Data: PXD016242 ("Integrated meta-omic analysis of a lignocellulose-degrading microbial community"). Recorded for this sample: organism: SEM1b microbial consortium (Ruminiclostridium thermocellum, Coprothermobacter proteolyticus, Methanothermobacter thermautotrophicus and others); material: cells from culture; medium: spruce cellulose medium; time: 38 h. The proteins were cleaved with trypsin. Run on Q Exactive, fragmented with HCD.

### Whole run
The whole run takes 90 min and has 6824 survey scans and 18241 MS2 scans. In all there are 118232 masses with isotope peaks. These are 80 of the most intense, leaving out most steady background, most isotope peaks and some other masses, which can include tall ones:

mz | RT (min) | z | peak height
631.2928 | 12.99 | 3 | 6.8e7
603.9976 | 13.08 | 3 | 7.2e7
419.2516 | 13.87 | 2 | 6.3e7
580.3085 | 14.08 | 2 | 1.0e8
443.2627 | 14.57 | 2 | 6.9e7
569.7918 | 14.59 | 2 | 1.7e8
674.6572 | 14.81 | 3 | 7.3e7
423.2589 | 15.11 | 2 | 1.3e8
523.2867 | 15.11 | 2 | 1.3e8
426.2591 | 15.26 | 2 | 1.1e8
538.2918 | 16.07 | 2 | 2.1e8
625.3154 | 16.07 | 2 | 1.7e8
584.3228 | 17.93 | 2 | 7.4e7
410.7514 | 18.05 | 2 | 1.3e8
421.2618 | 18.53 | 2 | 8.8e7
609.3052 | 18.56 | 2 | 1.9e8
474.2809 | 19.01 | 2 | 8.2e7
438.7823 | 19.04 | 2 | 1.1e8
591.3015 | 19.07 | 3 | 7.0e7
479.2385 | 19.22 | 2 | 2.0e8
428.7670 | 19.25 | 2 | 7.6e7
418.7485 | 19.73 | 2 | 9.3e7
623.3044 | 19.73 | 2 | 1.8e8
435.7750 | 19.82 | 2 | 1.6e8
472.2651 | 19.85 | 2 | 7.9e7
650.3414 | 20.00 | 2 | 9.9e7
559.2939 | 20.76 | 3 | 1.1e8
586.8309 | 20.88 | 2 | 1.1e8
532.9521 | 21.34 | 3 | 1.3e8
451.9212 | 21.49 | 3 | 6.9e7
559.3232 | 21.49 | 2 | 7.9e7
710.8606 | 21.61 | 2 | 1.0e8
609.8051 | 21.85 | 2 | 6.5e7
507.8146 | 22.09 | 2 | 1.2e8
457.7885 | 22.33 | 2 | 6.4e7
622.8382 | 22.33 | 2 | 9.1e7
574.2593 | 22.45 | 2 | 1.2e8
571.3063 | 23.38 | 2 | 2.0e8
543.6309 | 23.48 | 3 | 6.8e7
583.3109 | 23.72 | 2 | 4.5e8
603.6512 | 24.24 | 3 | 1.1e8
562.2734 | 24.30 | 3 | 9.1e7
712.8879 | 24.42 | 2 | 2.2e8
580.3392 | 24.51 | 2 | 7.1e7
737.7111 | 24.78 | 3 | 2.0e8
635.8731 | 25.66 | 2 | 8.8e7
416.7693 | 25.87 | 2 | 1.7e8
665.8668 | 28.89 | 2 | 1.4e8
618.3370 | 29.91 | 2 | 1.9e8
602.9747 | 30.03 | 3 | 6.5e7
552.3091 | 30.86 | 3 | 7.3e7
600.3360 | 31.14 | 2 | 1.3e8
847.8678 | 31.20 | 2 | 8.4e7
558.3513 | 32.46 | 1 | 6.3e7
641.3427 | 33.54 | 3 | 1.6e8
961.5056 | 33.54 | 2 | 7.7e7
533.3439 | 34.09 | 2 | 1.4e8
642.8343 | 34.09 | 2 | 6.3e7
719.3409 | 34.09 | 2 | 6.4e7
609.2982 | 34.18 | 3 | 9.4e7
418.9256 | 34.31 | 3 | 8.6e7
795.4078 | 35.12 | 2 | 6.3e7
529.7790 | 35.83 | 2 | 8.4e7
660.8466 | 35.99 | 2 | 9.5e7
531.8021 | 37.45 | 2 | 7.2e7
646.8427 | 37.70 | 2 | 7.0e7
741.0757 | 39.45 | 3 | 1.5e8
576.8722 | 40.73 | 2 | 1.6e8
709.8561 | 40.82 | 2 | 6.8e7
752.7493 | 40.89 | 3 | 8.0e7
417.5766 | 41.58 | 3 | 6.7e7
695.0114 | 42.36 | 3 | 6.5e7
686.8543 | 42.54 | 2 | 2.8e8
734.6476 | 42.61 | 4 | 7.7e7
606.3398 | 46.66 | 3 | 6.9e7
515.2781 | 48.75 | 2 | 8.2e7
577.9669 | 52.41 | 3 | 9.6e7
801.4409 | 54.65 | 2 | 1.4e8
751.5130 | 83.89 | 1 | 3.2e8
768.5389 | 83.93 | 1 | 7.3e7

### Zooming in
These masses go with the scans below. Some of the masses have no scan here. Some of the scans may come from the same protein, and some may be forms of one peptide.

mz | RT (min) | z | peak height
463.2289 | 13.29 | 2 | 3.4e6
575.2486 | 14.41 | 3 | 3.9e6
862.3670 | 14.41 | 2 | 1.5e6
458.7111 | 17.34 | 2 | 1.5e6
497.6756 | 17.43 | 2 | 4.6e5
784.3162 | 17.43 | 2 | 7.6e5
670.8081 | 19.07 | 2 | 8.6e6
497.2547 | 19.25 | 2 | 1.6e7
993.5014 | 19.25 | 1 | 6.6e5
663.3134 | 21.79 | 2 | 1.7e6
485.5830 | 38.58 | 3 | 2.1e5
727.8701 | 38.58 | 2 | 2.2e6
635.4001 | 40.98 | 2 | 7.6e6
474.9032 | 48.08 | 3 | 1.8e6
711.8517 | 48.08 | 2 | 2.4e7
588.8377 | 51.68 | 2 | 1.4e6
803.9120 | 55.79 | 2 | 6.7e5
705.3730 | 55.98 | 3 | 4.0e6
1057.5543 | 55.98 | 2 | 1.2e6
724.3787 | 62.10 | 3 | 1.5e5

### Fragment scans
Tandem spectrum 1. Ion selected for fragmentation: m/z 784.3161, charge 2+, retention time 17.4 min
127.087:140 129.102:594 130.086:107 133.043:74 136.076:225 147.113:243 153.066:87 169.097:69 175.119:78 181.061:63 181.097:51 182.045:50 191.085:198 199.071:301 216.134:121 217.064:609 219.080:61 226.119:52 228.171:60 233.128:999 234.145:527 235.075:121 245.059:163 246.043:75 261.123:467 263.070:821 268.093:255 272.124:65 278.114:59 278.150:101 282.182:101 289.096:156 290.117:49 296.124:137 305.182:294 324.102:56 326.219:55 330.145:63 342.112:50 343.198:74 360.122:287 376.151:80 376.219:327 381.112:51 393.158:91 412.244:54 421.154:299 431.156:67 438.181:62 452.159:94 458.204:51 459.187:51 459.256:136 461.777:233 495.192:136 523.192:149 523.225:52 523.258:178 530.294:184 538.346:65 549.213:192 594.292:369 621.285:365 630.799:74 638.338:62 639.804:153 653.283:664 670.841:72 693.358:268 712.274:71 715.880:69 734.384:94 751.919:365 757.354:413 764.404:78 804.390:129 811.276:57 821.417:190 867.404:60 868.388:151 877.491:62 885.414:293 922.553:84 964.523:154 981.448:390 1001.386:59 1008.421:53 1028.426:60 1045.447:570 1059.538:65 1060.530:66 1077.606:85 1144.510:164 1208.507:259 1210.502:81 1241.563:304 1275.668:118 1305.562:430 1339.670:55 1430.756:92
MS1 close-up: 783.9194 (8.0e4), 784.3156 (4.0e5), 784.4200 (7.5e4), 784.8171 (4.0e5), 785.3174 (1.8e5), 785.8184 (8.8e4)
Leading candidate: M(ox)DPYC(cam)QYAM(ox)AASK 99%
Fragment assignments:
263.07 b2
653.28 y11^2+
129.10 y1-18
1045.45 y9
234.15 y2
1305.56 y11
757.35 y7
981.45 y9-64
594.29 y6
621.29 y11-64^2+
376.22 y4
1241.56 y11-64
199.07 b2-64
421.15 internal-PYC(cam)
305.18 y3
885.41 y8
360.12 b3
693.36 y7-64
1208.51 y10
147.11 y1
136.08 immonium Y
549.21 internal-PYC(cam)Q
821.42 y8-64
530.29 y6-64
523.26 y5
1144.51 y10-64
245.06 b2-18
868.39 y8-17
296.12 b3-64
459.26 y5-64
216.13 y2-18
235.08 a2
130.09 y1-17
452.16 internal-YC(cam)Q
376.15 internal-DPY
133.04 immonium C(cam)
712.27 internal-PYC(cam)QY
1028.43 y9-17
867.40 y8-18
811.28 b6
523.23 y9^2+
459.19 b4-64
342.11 b3-18
290.12 internal-AM(ox)A

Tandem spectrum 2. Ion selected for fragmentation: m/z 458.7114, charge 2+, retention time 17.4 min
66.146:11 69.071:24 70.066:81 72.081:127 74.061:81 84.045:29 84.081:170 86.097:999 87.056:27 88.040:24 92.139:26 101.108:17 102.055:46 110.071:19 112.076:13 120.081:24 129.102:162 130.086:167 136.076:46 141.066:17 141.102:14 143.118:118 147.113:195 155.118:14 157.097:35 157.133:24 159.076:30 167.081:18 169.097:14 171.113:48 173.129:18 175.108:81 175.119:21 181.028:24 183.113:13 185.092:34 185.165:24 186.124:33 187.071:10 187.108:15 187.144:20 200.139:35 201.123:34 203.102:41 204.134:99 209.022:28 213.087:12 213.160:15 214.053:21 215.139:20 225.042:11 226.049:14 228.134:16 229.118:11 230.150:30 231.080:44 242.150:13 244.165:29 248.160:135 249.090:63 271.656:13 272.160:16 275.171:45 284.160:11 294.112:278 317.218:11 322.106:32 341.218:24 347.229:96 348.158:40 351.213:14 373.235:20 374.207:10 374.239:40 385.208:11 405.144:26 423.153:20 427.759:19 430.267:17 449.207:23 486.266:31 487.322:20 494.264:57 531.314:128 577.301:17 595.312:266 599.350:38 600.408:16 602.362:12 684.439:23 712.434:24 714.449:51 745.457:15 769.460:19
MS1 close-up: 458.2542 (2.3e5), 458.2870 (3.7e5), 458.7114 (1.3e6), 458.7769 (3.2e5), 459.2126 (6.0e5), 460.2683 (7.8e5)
Leading candidate: C(triox)GITM(ox)VTK 85%
Fragment assignments:
86.10 immonium L/I
294.11 a3
595.31 y5
147.11 y1
84.08 immonium K-17
130.09 y1-17
129.10 y1-18
248.16 y2
531.31 y5-64
72.08 immonium V
143.12 internal-GI-28
347.23 y3
74.06 immonium T
249.09 internal-TM(ox)
494.26 y4
171.11 internal-GI
231.08 internal-TM(ox)-18
348.16 internal-TM(ox)V
201.12 internal-VT
322.11 b3
230.15 y2-18
209.02 b2
405.14 b4-18
181.03 a2
449.21 internal-TM(ox)VT
423.15 b4
187.14 internal-IT-28
215.14 internal-IT
173.13 internal-VT-28
101.11 immonium K
577.30 y5-18
430.27 y4-64
272.16 internal-GIT
183.11 internal-VT-18
374.21 y7-18^2+

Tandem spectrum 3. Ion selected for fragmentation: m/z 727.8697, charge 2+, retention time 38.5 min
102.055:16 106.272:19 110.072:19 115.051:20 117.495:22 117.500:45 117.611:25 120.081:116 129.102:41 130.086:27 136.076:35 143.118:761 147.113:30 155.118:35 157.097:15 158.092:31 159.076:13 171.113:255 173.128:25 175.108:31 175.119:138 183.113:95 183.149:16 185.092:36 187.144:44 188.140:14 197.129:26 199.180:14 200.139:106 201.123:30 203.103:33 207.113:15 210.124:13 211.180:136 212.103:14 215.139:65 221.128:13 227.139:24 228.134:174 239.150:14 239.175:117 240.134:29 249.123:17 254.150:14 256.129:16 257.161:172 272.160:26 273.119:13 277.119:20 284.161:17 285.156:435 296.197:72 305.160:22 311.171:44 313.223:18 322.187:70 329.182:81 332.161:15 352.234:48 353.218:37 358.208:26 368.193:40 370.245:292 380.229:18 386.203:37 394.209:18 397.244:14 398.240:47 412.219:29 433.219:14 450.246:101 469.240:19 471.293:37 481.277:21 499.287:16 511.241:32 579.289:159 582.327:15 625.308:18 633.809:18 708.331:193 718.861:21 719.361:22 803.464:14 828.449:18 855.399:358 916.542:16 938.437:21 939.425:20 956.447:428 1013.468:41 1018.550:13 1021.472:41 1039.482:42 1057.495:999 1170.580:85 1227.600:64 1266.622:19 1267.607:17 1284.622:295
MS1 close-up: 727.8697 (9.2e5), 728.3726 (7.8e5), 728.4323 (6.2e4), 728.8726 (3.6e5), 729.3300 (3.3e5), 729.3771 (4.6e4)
Leading candidate: GIGGITTFEEQFR 99%
Fragment assignments:
1057.50 y8
143.12 a2
285.16 b4
956.45 y7
855.40 y6
1284.62 y11
370.25 a5
171.11 b2
708.33 y5
228.13 b3
257.16 a4
579.29 y4
175.12 y1
120.08 immonium F
200.14 a3
450.25 y3
1170.58 y9
329.18 internal-GGIT
322.19 y2
215.14 internal-IT
1227.60 y10
398.24 b5
187.14 internal-IT-28
1039.48 y8-18
471.29 a6
185.09 internal-TT-18
203.10 internal-TT
175.11 internal-TT-28
158.09 y1-17
197.13 internal-IT-18
272.16 internal-GIT
719.36 precursor-17^2+
305.16 y2-17
718.86 precursor-18^2+
481.28 b6-18
938.44 y7-18
115.05 internal-GG
939.43 y7-17
277.12 internal-FE
1266.62 y11-18
380.23 b5-18
633.81 y11-18^2+
249.12 internal-TF
102.06 immonium E
499.29 b6
582.33 b7-18
254.15 internal-GIT-18
433.22 y3-17
221.13 internal-TF-28
210.12 b3-18

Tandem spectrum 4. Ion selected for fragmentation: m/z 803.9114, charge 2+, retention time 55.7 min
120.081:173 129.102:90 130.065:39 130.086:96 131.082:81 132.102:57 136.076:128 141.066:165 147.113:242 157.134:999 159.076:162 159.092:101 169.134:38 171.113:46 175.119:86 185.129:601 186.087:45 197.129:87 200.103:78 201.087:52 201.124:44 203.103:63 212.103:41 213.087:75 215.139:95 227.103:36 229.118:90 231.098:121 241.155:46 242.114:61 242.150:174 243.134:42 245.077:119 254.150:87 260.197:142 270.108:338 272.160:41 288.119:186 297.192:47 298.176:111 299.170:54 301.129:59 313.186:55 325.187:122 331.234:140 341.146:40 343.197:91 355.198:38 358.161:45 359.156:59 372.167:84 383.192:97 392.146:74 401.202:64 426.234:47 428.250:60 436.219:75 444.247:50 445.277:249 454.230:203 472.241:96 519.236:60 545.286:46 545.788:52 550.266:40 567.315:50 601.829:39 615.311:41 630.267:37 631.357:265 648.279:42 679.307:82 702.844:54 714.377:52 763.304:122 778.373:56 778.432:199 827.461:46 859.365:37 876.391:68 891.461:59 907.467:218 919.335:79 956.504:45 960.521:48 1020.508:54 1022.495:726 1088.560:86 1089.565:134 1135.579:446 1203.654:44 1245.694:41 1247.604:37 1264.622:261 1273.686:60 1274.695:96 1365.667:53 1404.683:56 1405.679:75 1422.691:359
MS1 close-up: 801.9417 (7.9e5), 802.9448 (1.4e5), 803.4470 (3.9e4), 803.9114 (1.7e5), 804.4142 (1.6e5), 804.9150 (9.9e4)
Leading candidate: ALGTEIDEFWNAIK 99%
Fragment assignments:
157.13 a2
1022.50 y8
185.13 b2
1135.58 y9
1422.69 y12
270.11 internal-GTE-18
631.36 y5
1264.62 y10
445.28 y4
147.11 y1
907.47 y7
778.43 y6
288.12 internal-GTE
242.15 b3
120.08 immonium F
141.07 internal-GT-18
159.08 internal-GT
260.20 y2
331.23 y3
325.19 b4-18
231.10 internal-TE
245.08 internal-DE
159.09 immonium W
472.24 b5
130.09 y1-17
215.14 internal-EI-28
343.20 b4
229.12 internal-ID
129.10 y1-18
254.15 internal-LGT-18
372.17 internal-WNA
131.08 internal-GT-28
1405.68 y12-18 13C
213.09 internal-TE-18
392.15 internal-DEF
401.20 internal-LGTE
203.10 internal-TE-28
519.24 internal-FWNA
428.25 y4-17
301.13 internal-WN
1404.68 y12-18
299.17 internal-NAI
702.84 y12-18^2+
1365.67 y11
567.32 b6-18
444.25 a5
171.11 internal-LG
186.09 internal-NA
358.16 internal-EID
201.12 internal-ID-28
243.13 internal-EI
272.16 internal-LGT
1247.60 y10-17

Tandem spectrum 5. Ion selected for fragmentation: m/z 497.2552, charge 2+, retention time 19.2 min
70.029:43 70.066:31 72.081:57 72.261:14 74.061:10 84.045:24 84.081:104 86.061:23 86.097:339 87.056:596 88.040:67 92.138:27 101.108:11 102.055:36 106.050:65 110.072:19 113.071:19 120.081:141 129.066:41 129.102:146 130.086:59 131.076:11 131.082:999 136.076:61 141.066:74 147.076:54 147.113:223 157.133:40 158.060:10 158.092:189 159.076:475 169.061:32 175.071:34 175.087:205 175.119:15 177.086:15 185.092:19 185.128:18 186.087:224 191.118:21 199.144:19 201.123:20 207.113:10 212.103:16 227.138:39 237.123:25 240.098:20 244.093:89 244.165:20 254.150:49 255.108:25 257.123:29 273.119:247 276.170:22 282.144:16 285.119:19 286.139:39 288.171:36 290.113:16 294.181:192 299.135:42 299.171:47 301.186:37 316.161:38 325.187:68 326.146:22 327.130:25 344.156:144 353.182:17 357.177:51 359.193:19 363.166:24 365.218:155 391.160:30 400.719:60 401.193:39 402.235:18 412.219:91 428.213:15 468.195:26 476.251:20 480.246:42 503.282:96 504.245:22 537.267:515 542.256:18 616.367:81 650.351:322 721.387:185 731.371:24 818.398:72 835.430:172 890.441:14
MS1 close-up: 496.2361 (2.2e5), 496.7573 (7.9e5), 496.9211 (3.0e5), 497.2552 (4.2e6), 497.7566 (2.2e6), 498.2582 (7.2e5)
Leading candidate: SANAIGDAFK 99%
Fragment assignments:
131.08 a2
87.06 immonium N
537.27 y5
159.08 b2
86.10 immonium L/I
650.35 y6
273.12 b3
186.09 internal-AN
147.11 y1
294.18 y2
158.09 internal-AN-28
721.39 y7
835.43 y8
365.22 y3
129.10 y1-18
344.16 b4
120.08 immonium F
84.08 immonium K-17
244.09 internal-GDA
141.07 b2-18
818.40 y8-17
88.04 immonium D
130.09 y1-17
357.18 internal-AIGD
299.17 internal-NAI
480.25 y4
157.13 internal-AI-28
286.14 internal-IGD
316.16 a4
391.16 internal-GDAF
257.12 internal-ANA
327.13 b4-17
255.11 b3-18
326.15 b4-18
276.17 y2-18
185.13 internal-AI
101.11 immonium K

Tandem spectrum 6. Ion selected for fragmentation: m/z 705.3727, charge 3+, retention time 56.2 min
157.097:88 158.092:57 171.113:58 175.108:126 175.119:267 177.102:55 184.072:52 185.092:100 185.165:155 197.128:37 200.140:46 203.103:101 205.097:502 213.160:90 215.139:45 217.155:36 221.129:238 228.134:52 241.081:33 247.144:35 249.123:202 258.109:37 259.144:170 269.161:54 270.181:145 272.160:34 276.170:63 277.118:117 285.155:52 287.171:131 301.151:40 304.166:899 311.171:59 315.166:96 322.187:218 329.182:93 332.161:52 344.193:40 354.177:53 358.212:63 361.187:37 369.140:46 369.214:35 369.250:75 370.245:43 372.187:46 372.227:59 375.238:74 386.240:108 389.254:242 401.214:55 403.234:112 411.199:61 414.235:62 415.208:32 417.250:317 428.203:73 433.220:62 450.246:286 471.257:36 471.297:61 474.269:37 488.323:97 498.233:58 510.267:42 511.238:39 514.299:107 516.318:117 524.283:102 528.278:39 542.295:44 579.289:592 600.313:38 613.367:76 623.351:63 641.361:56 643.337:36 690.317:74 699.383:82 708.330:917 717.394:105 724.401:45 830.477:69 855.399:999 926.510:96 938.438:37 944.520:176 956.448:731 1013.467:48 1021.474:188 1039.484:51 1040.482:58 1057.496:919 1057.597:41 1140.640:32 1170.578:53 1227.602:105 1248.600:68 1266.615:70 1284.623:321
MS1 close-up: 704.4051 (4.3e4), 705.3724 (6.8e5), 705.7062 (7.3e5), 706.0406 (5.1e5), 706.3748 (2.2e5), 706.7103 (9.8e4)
Relative to scan 3, the neutral mass is about 659.37 Da heavier. Shared peaks include scan 3's y4, y5, y6, y7, y8, y9, y10 and y11. Shifted by that mass: that scan's b2 to 830.48 (b9 here), b4 to 944.52 (b11 here), b5 to 1057.60 (b12 here).
Leading candidate: FGVIVGSGIGGITTFEEQFR 99%
Fragment assignments:
855.40 y6
1057.50 y8
708.33 y5
304.17 b3
956.45 y7
579.29 y4
205.10 b2
1284.62 y11
417.25 b4
450.25 y3
175.12 y1
389.25 a4
221.13 internal-TF-28
322.19 y2
249.12 internal-TF
944.52 b11
185.17 internal-VI-28
270.18 internal-GVI
175.11 internal-TT-28
277.12 internal-FE
516.32 b5
1227.60 y10
717.39 b8
203.10 internal-TT
185.09 internal-TT-18
488.32 a5
315.17 internal-GSGI
926.51 b11-18
329.18 internal-GGIT
213.16 internal-VI
157.10 internal-GV
699.38 b8-18
369.25 internal-GVIV
690.32 y5-18
428.20 y6^2+
1266.62 y11-18
830.48 b9
276.17 a3
433.22 y3-17
1040.48 y8-18 13C
171.11 internal-GI
158.09 y1-17
177.10 a2
1170.58 y9
228.13 internal-GIG
285.16 internal-GIGG
1039.48 y8-18
215.14 internal-IT
1057.60 b12
301.15 internal-VGSG
197.13 internal-IT-18
938.44 y7-18
258.11 internal-EQ
272.16 internal-GIT
1140.64 b13-18

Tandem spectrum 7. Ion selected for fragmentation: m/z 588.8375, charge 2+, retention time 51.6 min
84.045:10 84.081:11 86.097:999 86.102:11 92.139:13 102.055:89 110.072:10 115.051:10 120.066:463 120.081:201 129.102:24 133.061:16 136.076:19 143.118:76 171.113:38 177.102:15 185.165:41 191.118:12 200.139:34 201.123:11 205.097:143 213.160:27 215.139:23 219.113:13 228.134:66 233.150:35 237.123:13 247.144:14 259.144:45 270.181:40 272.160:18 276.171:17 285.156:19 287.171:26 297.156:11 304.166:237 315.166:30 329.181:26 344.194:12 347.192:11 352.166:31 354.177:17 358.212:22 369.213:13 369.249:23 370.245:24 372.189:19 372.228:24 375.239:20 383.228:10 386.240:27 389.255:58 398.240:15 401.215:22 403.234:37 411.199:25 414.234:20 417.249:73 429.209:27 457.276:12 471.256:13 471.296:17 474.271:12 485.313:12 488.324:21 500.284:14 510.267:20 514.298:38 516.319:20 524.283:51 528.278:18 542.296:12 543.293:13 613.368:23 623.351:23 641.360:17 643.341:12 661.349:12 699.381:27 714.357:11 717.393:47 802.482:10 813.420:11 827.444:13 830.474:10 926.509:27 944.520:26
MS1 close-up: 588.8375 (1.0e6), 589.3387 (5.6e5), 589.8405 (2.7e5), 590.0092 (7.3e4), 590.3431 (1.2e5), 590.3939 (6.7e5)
Against scan 6, the neutral mass is about 937.44 Da lighter. The peaks in common include scan 6's b2, b3, b4, b5, b8, b9 and b11. Moved by the same mass: that scan's y8 to 120.07 (y1 here), y11 to 347.19 (y4 here).
Leading candidate: FGVIVGSGIGGIT 99%
Fragment assignments:
86.10 immonium L/I
120.07 y1
304.17 b3
120.08 immonium F
205.10 b2
102.06 y1-18
143.12 internal-GI-28
417.25 b4
228.13 internal-GIG
389.26 a4
717.39 b8
185.17 internal-VI-28
270.18 internal-GVI
171.11 internal-GI
233.15 y2
315.17 internal-GSGI
699.38 b8-18
213.16 internal-VI
926.51 b11-18
329.18 y4-18
944.52 b11
369.25 internal-GVIV
215.14 y2-18
488.32 a5
516.32 b5
285.16 internal-GIGG
272.16 y3-18
276.17 a3
177.10 a2
661.35 y8
643.34 y8-18
347.19 y4
115.05 internal-GG
802.48 a9
830.47 b9

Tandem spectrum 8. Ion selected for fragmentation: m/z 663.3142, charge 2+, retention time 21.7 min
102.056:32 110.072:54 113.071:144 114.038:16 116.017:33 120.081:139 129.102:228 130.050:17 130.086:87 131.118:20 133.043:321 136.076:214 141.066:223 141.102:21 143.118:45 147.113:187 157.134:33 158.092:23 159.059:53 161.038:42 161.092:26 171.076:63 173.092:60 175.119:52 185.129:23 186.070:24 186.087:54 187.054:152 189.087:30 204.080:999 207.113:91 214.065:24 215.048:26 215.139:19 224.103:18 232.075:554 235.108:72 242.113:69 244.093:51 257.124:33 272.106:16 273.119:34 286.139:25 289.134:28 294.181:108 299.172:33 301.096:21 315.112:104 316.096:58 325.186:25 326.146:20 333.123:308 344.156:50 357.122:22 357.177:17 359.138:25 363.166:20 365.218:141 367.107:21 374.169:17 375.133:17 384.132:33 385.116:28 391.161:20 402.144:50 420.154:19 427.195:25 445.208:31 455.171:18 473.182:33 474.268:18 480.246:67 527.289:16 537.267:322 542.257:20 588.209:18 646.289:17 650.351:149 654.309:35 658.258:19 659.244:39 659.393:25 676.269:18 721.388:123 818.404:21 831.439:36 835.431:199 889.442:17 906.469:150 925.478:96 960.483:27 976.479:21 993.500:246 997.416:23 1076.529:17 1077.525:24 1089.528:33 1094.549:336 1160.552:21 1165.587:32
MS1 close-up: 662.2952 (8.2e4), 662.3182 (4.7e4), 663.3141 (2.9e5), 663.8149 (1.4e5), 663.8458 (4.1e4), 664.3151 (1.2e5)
Against scan 5, this peptide measures about 332.12 Da heavier. Shared peaks include that scan's y1, y2, y3, y4, y5, y6, y7 and y8. Shifted by that mass: scan 5's b4 to 676.27 (b7 here).
Leading candidate: C(cam)ATSANAIGDAFK 99%
Fragment assignments:
204.08 a2
232.08 b2
1094.55 y11
537.27 y5
133.04 a1
333.12 b3
993.50 y10
129.10 y1-18
835.43 y8
147.11 y1
906.47 y9
650.35 y6
365.22 y3
120.08 immonium F
721.39 y7
294.18 y2
315.11 b3-18
130.09 y1-17
480.25 y4
171.08 internal-TS-18
173.09 internal-AT
186.09 internal-AN
244.09 internal-GDA
402.14 b4-18
344.16 internal-SANA
659.24 b7-17
654.31 precursor-18^2+
273.12 internal-SAN
157.13 internal-AI-28
473.18 b5-18
257.12 internal-ANA
299.17 internal-NAI
1165.59 y12
189.09 internal-TS
161.09 internal-TS-28
286.14 internal-IGD
1077.53 y11-17
214.07 b2-18
185.13 internal-AI
158.09 internal-AN-28
976.48 y10-17
818.40 y8-17
391.16 internal-GDAF
420.15 b4
658.26 b7-18
588.21 b6-17
676.27 b7
1076.53 y11-18
357.18 internal-AIGD
374.17 internal-TSAN
889.44 y9-17

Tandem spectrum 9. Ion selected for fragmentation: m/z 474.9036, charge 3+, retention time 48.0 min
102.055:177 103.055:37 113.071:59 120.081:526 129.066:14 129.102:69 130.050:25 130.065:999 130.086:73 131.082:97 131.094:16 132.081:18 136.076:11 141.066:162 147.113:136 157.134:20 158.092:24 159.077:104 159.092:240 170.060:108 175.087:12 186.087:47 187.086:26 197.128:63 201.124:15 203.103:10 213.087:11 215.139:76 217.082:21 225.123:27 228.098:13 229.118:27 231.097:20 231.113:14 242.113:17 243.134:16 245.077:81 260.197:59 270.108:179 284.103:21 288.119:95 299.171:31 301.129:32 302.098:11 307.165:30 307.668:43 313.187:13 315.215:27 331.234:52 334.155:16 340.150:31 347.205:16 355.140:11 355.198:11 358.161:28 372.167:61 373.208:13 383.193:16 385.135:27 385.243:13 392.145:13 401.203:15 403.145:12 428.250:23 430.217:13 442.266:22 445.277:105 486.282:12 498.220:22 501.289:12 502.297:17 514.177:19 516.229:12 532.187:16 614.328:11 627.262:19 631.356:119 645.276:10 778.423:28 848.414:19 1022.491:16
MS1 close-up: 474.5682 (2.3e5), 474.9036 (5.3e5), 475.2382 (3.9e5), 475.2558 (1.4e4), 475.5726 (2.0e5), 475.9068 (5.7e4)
Relative to scan 4, this peptide measures about 184.12 Da lighter. Recurring here: scan 4's y1, y2, y3, y4, y5, y6 and y8. Shifted by that mass: scan 4's b4 to 159.08 (b2 here), b5 to 288.12 (b3 here).
Leading candidate: GTEIDEFWNAIK 99%
Fragment assignments:
120.08 immonium F
159.09 immonium W
270.11 b3-18
102.06 immonium E
141.07 b2-18
147.11 y1
631.36 y5
445.28 y4
159.08 b2
131.08 a2
288.12 b3
245.08 internal-DE
215.14 internal-EI-28
130.09 y1-17
129.10 y1-18
372.17 internal-WNA
260.20 y2
331.23 y3
186.09 internal-NA
307.67 y5-17^2+
301.13 internal-WN
340.15 internal-EID-18
299.17 internal-NAI
358.16 internal-EID
778.42 y6
225.12 internal-EI-18
229.12 internal-ID
158.09 internal-NA-28
428.25 y4-17
498.22 b5-18
217.08 internal-DE-28
231.10 internal-TE
627.26 b6-18
334.16 internal-FW
383.19 b4-18
1022.49 y8
243.13 internal-EI
201.12 internal-ID-28
401.20 b4
392.15 internal-DEF
373.21 a4
516.23 b5
614.33 y5-17
213.09 internal-TE-18
645.28 b6
203.10 internal-TE-28

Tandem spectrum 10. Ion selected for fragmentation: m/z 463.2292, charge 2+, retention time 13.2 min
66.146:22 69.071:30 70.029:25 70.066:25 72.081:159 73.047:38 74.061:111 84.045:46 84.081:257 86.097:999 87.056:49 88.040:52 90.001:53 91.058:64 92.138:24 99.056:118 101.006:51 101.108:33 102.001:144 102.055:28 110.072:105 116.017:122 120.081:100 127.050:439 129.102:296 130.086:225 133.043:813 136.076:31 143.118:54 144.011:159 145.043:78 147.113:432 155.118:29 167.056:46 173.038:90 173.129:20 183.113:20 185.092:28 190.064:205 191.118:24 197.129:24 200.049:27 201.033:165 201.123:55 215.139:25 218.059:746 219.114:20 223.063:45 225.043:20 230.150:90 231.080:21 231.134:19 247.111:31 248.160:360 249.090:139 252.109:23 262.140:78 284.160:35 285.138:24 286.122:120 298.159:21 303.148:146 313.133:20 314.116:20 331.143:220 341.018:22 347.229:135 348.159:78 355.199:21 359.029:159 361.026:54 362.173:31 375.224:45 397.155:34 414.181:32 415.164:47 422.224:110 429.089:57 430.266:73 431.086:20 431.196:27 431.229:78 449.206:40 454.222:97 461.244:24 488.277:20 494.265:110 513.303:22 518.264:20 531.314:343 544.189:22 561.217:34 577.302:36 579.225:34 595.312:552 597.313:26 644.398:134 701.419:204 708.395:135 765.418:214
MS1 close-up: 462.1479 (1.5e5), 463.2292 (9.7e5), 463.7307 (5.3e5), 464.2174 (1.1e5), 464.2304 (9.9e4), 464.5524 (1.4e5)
Against scan 2, the neutral mass is about 9.04 Da heavier. Shared peaks include scan 2's y1, y2, y3, y4 and y5. Shifted by that mass: scan 2's b2 to 218.06, b3 to 331.14.
Leading candidate: C(cam)GITM(ox)VTK 99%
Fragment assignments:
86.10 immonium L/I
133.04 a1
218.06 b2
595.31 y5
147.11 y1
248.16 y2
531.31 y5-64
129.10 y1-18
84.08 immonium K-17
130.09 y1-17
331.14 b3
765.42 y7
190.06 a2
701.42 y7-64
72.08 immonium V
303.15 a3
249.09 internal-TM(ox)
347.23 y3
708.40 y6
644.40 y6-64
74.06 immonium T
494.27 y4
454.22 precursor-18^2+
230.15 y2-18
348.16 internal-TM(ox)V
431.23 precursor-64^2+
430.27 y4-64
201.12 internal-VT
449.21 internal-TM(ox)VT
577.30 y5-18
579.23 b5
561.22 b5-18
101.11 immonium K
414.18 b4-18
362.17 internal-ITM(ox)
247.11 internal-M(ox)V
200.05 b2-18
215.14 internal-IT
461.24 internal-ITM(ox)V
197.13 internal-IT-18
231.08 internal-TM(ox)-18
298.16 y5^2+
313.13 b3-18
219.11 internal-M(ox)V-28
173.13 internal-VT-28
183.11 internal-VT-18
231.13 y2-17

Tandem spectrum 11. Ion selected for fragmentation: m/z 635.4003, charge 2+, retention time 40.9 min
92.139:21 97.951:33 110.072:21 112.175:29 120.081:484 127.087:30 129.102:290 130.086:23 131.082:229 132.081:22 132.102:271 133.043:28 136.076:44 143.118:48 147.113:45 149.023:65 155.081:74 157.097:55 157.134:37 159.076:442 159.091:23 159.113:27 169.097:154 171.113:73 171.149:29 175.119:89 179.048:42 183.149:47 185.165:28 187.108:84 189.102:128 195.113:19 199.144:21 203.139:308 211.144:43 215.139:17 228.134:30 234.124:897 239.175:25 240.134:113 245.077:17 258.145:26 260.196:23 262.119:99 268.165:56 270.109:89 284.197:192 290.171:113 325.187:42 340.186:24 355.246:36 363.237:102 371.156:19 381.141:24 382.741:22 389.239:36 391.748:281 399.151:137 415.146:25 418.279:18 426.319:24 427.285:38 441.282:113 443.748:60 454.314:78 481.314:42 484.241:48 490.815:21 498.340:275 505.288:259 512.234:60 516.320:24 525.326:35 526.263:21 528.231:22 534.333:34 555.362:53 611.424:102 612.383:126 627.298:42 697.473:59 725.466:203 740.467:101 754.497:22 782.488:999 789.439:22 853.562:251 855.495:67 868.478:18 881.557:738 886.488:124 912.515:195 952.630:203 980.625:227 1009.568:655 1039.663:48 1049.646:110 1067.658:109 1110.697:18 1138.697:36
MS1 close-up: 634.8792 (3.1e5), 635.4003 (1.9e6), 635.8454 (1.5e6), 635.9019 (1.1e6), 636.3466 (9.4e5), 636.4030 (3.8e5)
Leading candidate: RVVVTGLGVVSAL 99%
Fragment assignments:
782.49 b8
881.56 b9
203.14 y2
391.75 b8^2+
132.10 y1
853.56 a9
980.63 b10
725.47 b7
952.63 a10
612.38 b6
240.13 internal-VTG-18
290.17 y3
441.28 b9^2+
1049.65 b11-18
1067.66 b11
363.24 b7^2+
454.31 b4
697.47 a7
555.36 b5
1039.66 a11
355.25 b3
1138.70 b12
389.24 y4
525.33 b11-18^2+
534.33 b11^2+
228.13 internal-GLG
258.15 internal-VTG
426.32 a4
754.50 a8
382.74 b8-18^2+
490.82 b10^2+
1110.70 a12

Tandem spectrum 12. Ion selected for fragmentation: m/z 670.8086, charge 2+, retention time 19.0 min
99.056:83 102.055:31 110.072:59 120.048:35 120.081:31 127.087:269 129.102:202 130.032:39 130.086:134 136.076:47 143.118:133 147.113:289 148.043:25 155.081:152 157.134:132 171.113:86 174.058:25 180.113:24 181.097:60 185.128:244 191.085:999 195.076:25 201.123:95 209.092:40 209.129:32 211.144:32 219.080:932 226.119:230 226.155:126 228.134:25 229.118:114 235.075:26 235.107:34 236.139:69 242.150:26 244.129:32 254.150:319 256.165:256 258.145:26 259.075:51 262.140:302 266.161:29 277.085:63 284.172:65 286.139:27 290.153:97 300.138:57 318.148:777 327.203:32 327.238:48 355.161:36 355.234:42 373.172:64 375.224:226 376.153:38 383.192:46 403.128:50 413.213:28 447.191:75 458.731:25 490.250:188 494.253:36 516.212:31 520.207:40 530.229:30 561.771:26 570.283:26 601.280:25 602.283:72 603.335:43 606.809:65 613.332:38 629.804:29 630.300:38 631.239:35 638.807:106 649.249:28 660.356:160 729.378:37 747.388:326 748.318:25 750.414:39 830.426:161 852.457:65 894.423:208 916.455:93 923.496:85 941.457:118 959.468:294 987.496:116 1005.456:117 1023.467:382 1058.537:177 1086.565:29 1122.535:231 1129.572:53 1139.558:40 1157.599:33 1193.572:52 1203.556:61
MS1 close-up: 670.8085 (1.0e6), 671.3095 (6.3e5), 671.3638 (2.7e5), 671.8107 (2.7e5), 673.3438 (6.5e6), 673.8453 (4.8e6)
Leading candidate: M(ox)AVEM(ox)SGLDLDK 99%
Fragment assignments:
191.09 a2
219.08 b2
318.15 b3
1023.47 y9
747.39 y7
254.15 b3-64
262.14 y2
959.47 y9-64
147.11 y1
1122.54 y10
375.22 y3
894.42 y8
129.10 y1-18
490.25 y4
1058.54 y10-64
830.43 y8-64
660.36 y6
155.08 b2-64
130.09 y1-17
143.12 internal-AV-28
1005.46 y9-18
229.12 internal-VE
638.81 precursor-64^2+
290.15 a3
201.12 internal-VE-28
171.11 internal-AV
447.19 b4
373.17 internal-SGLD
277.09 internal-EM(ox)
300.14 b3-18
1129.57 y11-64
1193.57 y11
259.08 internal-EM(ox)-18
383.19 b4-64
603.34 y5
376.15 internal-VEM(ox)
729.38 y7-18
120.05 a1
244.13 y2-18
102.06 immonium E
530.23 b5-64
286.14 internal-GLD
258.15 internal-SGL
561.77 y10^2+
235.08 internal-M(ox)S

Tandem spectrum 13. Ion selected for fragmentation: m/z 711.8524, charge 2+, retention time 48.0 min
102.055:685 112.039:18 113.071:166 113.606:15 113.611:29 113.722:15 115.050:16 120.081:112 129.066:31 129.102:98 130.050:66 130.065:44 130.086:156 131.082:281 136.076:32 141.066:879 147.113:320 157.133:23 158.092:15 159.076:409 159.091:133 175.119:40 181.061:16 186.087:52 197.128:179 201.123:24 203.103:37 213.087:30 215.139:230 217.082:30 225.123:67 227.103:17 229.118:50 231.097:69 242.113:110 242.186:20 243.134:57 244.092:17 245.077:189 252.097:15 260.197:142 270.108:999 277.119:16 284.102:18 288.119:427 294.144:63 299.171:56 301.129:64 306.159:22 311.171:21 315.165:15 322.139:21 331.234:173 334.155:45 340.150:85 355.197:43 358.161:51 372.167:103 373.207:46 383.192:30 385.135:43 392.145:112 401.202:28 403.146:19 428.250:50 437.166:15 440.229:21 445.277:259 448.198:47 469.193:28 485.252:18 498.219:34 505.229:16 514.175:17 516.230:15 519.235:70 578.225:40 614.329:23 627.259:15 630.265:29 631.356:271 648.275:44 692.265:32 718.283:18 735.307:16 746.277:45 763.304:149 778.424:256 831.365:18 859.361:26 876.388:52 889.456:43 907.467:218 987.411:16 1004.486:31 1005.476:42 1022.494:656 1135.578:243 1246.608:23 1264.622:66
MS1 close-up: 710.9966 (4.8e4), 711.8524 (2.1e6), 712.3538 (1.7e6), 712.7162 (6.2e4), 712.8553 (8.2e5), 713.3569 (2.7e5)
The same neutral mass as scan 9, at another charge and at about the same time. Shared peaks include that scan's b5, y1, y2, y3, y4, y5, y6 and y8.
Leading candidate: GTEIDEFWNAIK 99%
Fragment assignments:
270.11 b3-18
141.07 b2-18
102.06 immonium E
1022.49 y8
288.12 b3
159.08 b2
147.11 y1
131.08 a2
631.36 y5
445.28 y4
778.42 y6
1135.58 y9
215.14 internal-EI-28
907.47 y7
245.08 internal-DE
331.23 y3
130.09 y1-17
260.20 y2
159.09 immonium W
392.15 internal-DEF
120.08 immonium F
372.17 internal-WNA
129.10 y1-18
340.15 internal-EID-18
519.24 internal-FWNA
231.10 internal-TE
225.12 internal-EI-18
1264.62 y10
301.13 internal-WN
243.13 internal-EI
299.17 internal-NAI
186.09 internal-NA
358.16 internal-EID
428.25 y4-17
229.12 internal-ID
448.20 internal-FWN
373.21 a4
334.16 internal-FW
889.46 y7-18
1005.48 y8-17
578.23 internal-DEFW
203.10 internal-TE-28
498.22 b5-18
1004.49 y8-18
213.09 internal-TE-18
383.19 b4-18
217.08 internal-DE-28
401.20 b4
201.12 internal-ID-28
1246.61 y10-18
614.33 y5-17
306.16 internal-FW-28
242.19 y2-18
485.25 internal-WNAI
505.23 internal-IDEF
277.12 internal-EF
627.26 b6-18
158.09 internal-NA-28
516.23 b5

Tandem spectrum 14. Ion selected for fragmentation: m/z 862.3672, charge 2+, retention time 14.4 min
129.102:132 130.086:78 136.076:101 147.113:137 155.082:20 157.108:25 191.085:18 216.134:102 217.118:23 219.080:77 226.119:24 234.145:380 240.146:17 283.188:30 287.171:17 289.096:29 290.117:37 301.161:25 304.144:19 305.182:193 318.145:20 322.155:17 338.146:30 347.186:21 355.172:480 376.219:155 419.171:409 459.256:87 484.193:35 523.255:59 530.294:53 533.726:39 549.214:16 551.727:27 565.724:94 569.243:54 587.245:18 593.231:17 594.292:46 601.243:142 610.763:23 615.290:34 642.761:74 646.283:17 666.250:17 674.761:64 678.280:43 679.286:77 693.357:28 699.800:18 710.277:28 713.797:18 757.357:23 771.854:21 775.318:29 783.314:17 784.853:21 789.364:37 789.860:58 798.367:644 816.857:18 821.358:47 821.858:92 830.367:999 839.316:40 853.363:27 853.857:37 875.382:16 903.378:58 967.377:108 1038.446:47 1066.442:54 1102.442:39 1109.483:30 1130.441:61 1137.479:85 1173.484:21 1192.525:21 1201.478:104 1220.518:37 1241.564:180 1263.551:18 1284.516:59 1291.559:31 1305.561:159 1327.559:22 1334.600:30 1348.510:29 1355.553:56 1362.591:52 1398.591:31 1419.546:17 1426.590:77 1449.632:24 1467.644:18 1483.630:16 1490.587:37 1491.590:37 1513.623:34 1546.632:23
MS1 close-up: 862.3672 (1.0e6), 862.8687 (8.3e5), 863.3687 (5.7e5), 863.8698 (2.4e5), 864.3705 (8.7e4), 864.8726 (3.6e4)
Compared with scan 1, this peptide measures about 156.10 Da heavier. Recurring here: that scan's y1, y2, y3, y4, y5, y6, y7 and y11. Shifted by that mass: scan 1's b2 to 419.17 (b3 here), b6 to 967.38 (b7 here).
Leading candidate: RM(ox)DPYC(cam)QYAM(ox)AASK 99%
Fragment assignments:
830.37 precursor-64^2+
355.17 b3-64
419.17 b3
234.15 y2
305.18 y3
1241.56 y11-64
1305.56 y11
376.22 y4
601.24 b9^2+
147.11 y1
129.10 y1-18
967.38 b7
1201.48 b9
216.13 y2-18
136.08 immonium Y
565.72 b8^2+
459.26 y5-64
1137.48 b9-64
130.09 y1-17
679.29 b5
1426.59 b12-64
674.76 b10^2+
1130.44 b8
1284.52 b10-64
523.26 y5
903.38 b7-64
1355.55 b11-64
1066.44 b8-64
530.29 y6-64
594.29 y6
839.32 b6
1102.44 a8
853.86 precursor-17^2+
290.12 internal-AM(ox)A
1491.59 b12 13C
1490.59 b12
484.19 b7^2+
615.29 b5-64
1513.62 b13-64
1348.51 b10
775.32 y13-18^2+
693.36 y7-64
710.28 b11^2+
853.36 precursor-18^2+
757.36 y7
217.12 y2-17
1173.48 a9
304.14 b2
666.25 b10-17^2+
783.31 internal-PYC(cam)QYA
1419.55 b11
287.17 y3-18
240.15 b2-64
549.21 internal-PYC(cam)Q

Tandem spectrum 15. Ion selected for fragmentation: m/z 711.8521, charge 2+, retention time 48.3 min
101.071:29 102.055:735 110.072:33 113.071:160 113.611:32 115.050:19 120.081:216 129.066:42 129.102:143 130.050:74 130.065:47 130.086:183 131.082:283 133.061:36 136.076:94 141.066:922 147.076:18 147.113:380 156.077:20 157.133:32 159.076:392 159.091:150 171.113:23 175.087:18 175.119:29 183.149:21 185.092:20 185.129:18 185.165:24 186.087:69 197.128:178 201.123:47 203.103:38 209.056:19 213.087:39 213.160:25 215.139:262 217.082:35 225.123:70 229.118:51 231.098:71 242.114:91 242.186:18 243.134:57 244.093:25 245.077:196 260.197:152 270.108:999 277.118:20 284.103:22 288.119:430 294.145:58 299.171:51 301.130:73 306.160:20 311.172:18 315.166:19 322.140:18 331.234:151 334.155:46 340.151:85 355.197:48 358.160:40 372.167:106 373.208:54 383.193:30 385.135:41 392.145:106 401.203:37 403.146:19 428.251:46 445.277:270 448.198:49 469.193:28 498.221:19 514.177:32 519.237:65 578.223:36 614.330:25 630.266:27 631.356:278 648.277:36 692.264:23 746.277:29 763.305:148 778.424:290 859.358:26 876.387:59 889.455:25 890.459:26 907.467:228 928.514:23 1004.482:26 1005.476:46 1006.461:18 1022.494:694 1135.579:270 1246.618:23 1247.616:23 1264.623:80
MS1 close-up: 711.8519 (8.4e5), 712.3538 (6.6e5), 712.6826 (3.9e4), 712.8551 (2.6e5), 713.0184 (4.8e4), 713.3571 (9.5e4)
The same precursor as scan 13 and at about the same time. Recurring here: that scan's y3, y4, y5, y6, y7, y8, y9 and y10.
Leading candidate: GTEIDEFWNAIK 99%
Fragment assignments:
270.11 b3-18
141.07 b2-18
102.06 immonium E
1022.49 y8
288.12 b3
159.08 b2
147.11 y1
778.42 y6
131.08 a2
631.36 y5
445.28 y4
1135.58 y9
215.14 internal-EI-28
907.47 y7
120.08 immonium F
245.08 internal-DE
130.09 y1-17
260.20 y2
331.23 y3
159.09 immonium W
129.10 y1-18
372.17 internal-WNA
392.15 internal-DEF
340.15 internal-EID-18
1264.62 y10
301.13 internal-WN
231.10 internal-TE
225.12 internal-EI-18
186.09 internal-NA
519.24 internal-FWNA
243.13 internal-EI
373.21 a4
299.17 internal-NAI
229.12 internal-ID
448.20 internal-FWN
201.12 internal-ID-28
1005.48 y8-17
428.25 y4-17
334.16 internal-FW
358.16 internal-EID
213.09 internal-TE-18
203.10 internal-TE-28
401.20 b4
578.22 internal-DEFW
217.08 internal-DE-28
157.13 internal-AI-28
383.19 b4-18
1004.48 y8-18
890.46 y7-18 13C
889.46 y7-18
614.33 y5-17
1247.62 y10-18 13C
1246.62 y10-18
277.12 internal-EF
306.16 internal-FW-28
498.22 b5-18
185.13 internal-AI
242.19 y2-18

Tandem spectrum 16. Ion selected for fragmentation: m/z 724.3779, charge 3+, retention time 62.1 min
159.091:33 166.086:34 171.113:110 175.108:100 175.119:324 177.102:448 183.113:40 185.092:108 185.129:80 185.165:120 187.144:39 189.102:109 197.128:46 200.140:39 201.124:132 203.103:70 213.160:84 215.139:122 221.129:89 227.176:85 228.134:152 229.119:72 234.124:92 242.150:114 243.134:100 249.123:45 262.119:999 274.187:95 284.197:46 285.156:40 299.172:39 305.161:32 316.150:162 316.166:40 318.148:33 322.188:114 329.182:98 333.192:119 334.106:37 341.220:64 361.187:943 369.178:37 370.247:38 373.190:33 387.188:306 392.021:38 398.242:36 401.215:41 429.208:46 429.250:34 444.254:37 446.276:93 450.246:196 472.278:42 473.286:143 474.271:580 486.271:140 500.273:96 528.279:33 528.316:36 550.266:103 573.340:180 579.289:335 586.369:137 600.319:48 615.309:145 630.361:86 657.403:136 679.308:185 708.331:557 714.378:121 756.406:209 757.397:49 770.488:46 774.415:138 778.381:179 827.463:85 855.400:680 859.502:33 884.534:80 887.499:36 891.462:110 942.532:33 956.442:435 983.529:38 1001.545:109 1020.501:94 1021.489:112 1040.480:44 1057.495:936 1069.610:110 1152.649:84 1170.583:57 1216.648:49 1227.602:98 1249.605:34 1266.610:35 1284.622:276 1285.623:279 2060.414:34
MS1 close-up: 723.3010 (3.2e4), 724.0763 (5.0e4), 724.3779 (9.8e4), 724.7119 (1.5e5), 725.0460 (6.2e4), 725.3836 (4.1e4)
Relative to scan 6, this peptide measures about 57.02 Da heavier. Shared peaks include scan 6's y4, y5, y6, y7, y8, y9, y10 and y11. Moved by the same mass: that scan's b2 to 262.12, b3 to 361.19, b4 to 474.27, b5 to 573.34, b8 to 774.42.
Leading candidate: (cam)-FGVIVGSGIGGITTFEEQFR 75%
Fragment assignments:
262.12 b2
361.19 b3
1057.50 y8
855.40 y6
474.27 b4
708.33 y5
177.10 a1
956.44 y7
579.29 y4
175.12 y1
1285.62 y11 13C
1284.62 y11
756.41 b8-18
450.25 y3
573.34 b5
228.13 internal-GIG
774.42 b8
215.14 internal-IT
185.17 internal-VI-28
333.19 a3
322.19 y2
171.11 internal-GI
1001.55 b11
185.09 internal-TT-18
175.11 internal-TT-28
329.18 internal-GGIT
1227.60 y10
446.28 a4
234.12 a2
221.13 internal-TF-28
630.36 b6
213.16 internal-VI
203.10 internal-TT
341.22 internal-IGGI
1170.58 y9
197.13 internal-IT-18
249.12 internal-TF
285.16 internal-GIGG
187.14 internal-IT-28
983.53 b11-18
887.50 b9
1266.61 y11-18
859.50 a9
305.16 y2-17

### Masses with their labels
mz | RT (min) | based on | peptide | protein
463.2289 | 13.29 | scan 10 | C(cam)GITM(ox)VTK | 3-oxoacyl-[acyl-carrier-protein] synthase 2 (A3DDY7)
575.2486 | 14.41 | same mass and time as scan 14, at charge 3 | RM(ox)DPYC(cam)QYAM(ox)AASK | 3-oxoacyl-[acyl-carrier-protein] synthase 2 (A3DDY7)
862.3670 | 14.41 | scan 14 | RM(ox)DPYC(cam)QYAM(ox)AASK | 3-oxoacyl-[acyl-carrier-protein] synthase 2 (A3DDY7)
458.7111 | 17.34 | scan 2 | C(triox)GITM(ox)VTK | 3-oxoacyl-[acyl-carrier-protein] synthase 2 (A3DDY7)
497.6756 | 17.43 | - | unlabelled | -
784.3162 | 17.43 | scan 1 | M(ox)DPYC(cam)QYAM(ox)AASK | 3-oxoacyl-[acyl-carrier-protein] synthase 2 (A3DDY7)
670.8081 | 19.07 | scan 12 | M(ox)AVEM(ox)SGLDLDK | 3-oxoacyl-[acyl-carrier-protein] synthase 2 (A3DDY7)
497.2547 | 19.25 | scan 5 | SANAIGDAFK | 3-oxoacyl-[acyl-carrier-protein] synthase 2 (A3DDY7)
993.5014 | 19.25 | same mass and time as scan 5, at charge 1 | SANAIGDAFK | 3-oxoacyl-[acyl-carrier-protein] synthase 2 (A3DDY7)
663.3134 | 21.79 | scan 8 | C(cam)ATSANAIGDAFK | 3-oxoacyl-[acyl-carrier-protein] synthase 2 (A3DDY7)
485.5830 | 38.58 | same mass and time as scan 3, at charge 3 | GIGGITTFEEQFR | 3-oxoacyl-[acyl-carrier-protein] synthase 2 (A3DDY7)
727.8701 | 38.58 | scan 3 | GIGGITTFEEQFR | 3-oxoacyl-[acyl-carrier-protein] synthase 2 (A3DDY7)
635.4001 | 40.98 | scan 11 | RVVVTGLGVVSAL | 3-oxoacyl-[acyl-carrier-protein] synthase 2 (A3DDY7)
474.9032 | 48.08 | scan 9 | GTEIDEFWNAIK | 3-oxoacyl-[acyl-carrier-protein] synthase 2 (A3DDY7)
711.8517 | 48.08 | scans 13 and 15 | GTEIDEFWNAIK | 3-oxoacyl-[acyl-carrier-protein] synthase 2 (A3DDY7)
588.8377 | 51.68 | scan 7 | FGVIVGSGIGGIT | 3-oxoacyl-[acyl-carrier-protein] synthase 2 (A3DDY7)
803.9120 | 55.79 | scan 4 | ALGTEIDEFWNAIK | 3-oxoacyl-[acyl-carrier-protein] synthase 2 (A3DDY7)
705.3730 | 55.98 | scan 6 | FGVIVGSGIGGITTFEEQFR | 3-oxoacyl-[acyl-carrier-protein] synthase 2 (A3DDY7)
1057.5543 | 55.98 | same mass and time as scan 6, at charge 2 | FGVIVGSGIGGITTFEEQFR | 3-oxoacyl-[acyl-carrier-protein] synthase 2 (A3DDY7)
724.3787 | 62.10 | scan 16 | (cam)-FGVIVGSGIGGITTFEEQFR (uncertain) | 3-oxoacyl-[acyl-carrier-protein] synthase 2 (A3DDY7), if the peptide is right

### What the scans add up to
- Scans 1, 2, 3, 4, 5, 6, 7, 8, 9, 10, 11, 12, 13, 14 and 15: 12 peptides of 3-oxoacyl-[acyl-carrier-protein] synthase 2 (Cthe_0932, A3DDY7, Acetivibrio thermocellus). These scans cover residues 4-28, 32-39, 69-94, 100-119 and 163-175 of its 411 residues. Scan 16 may belong here too.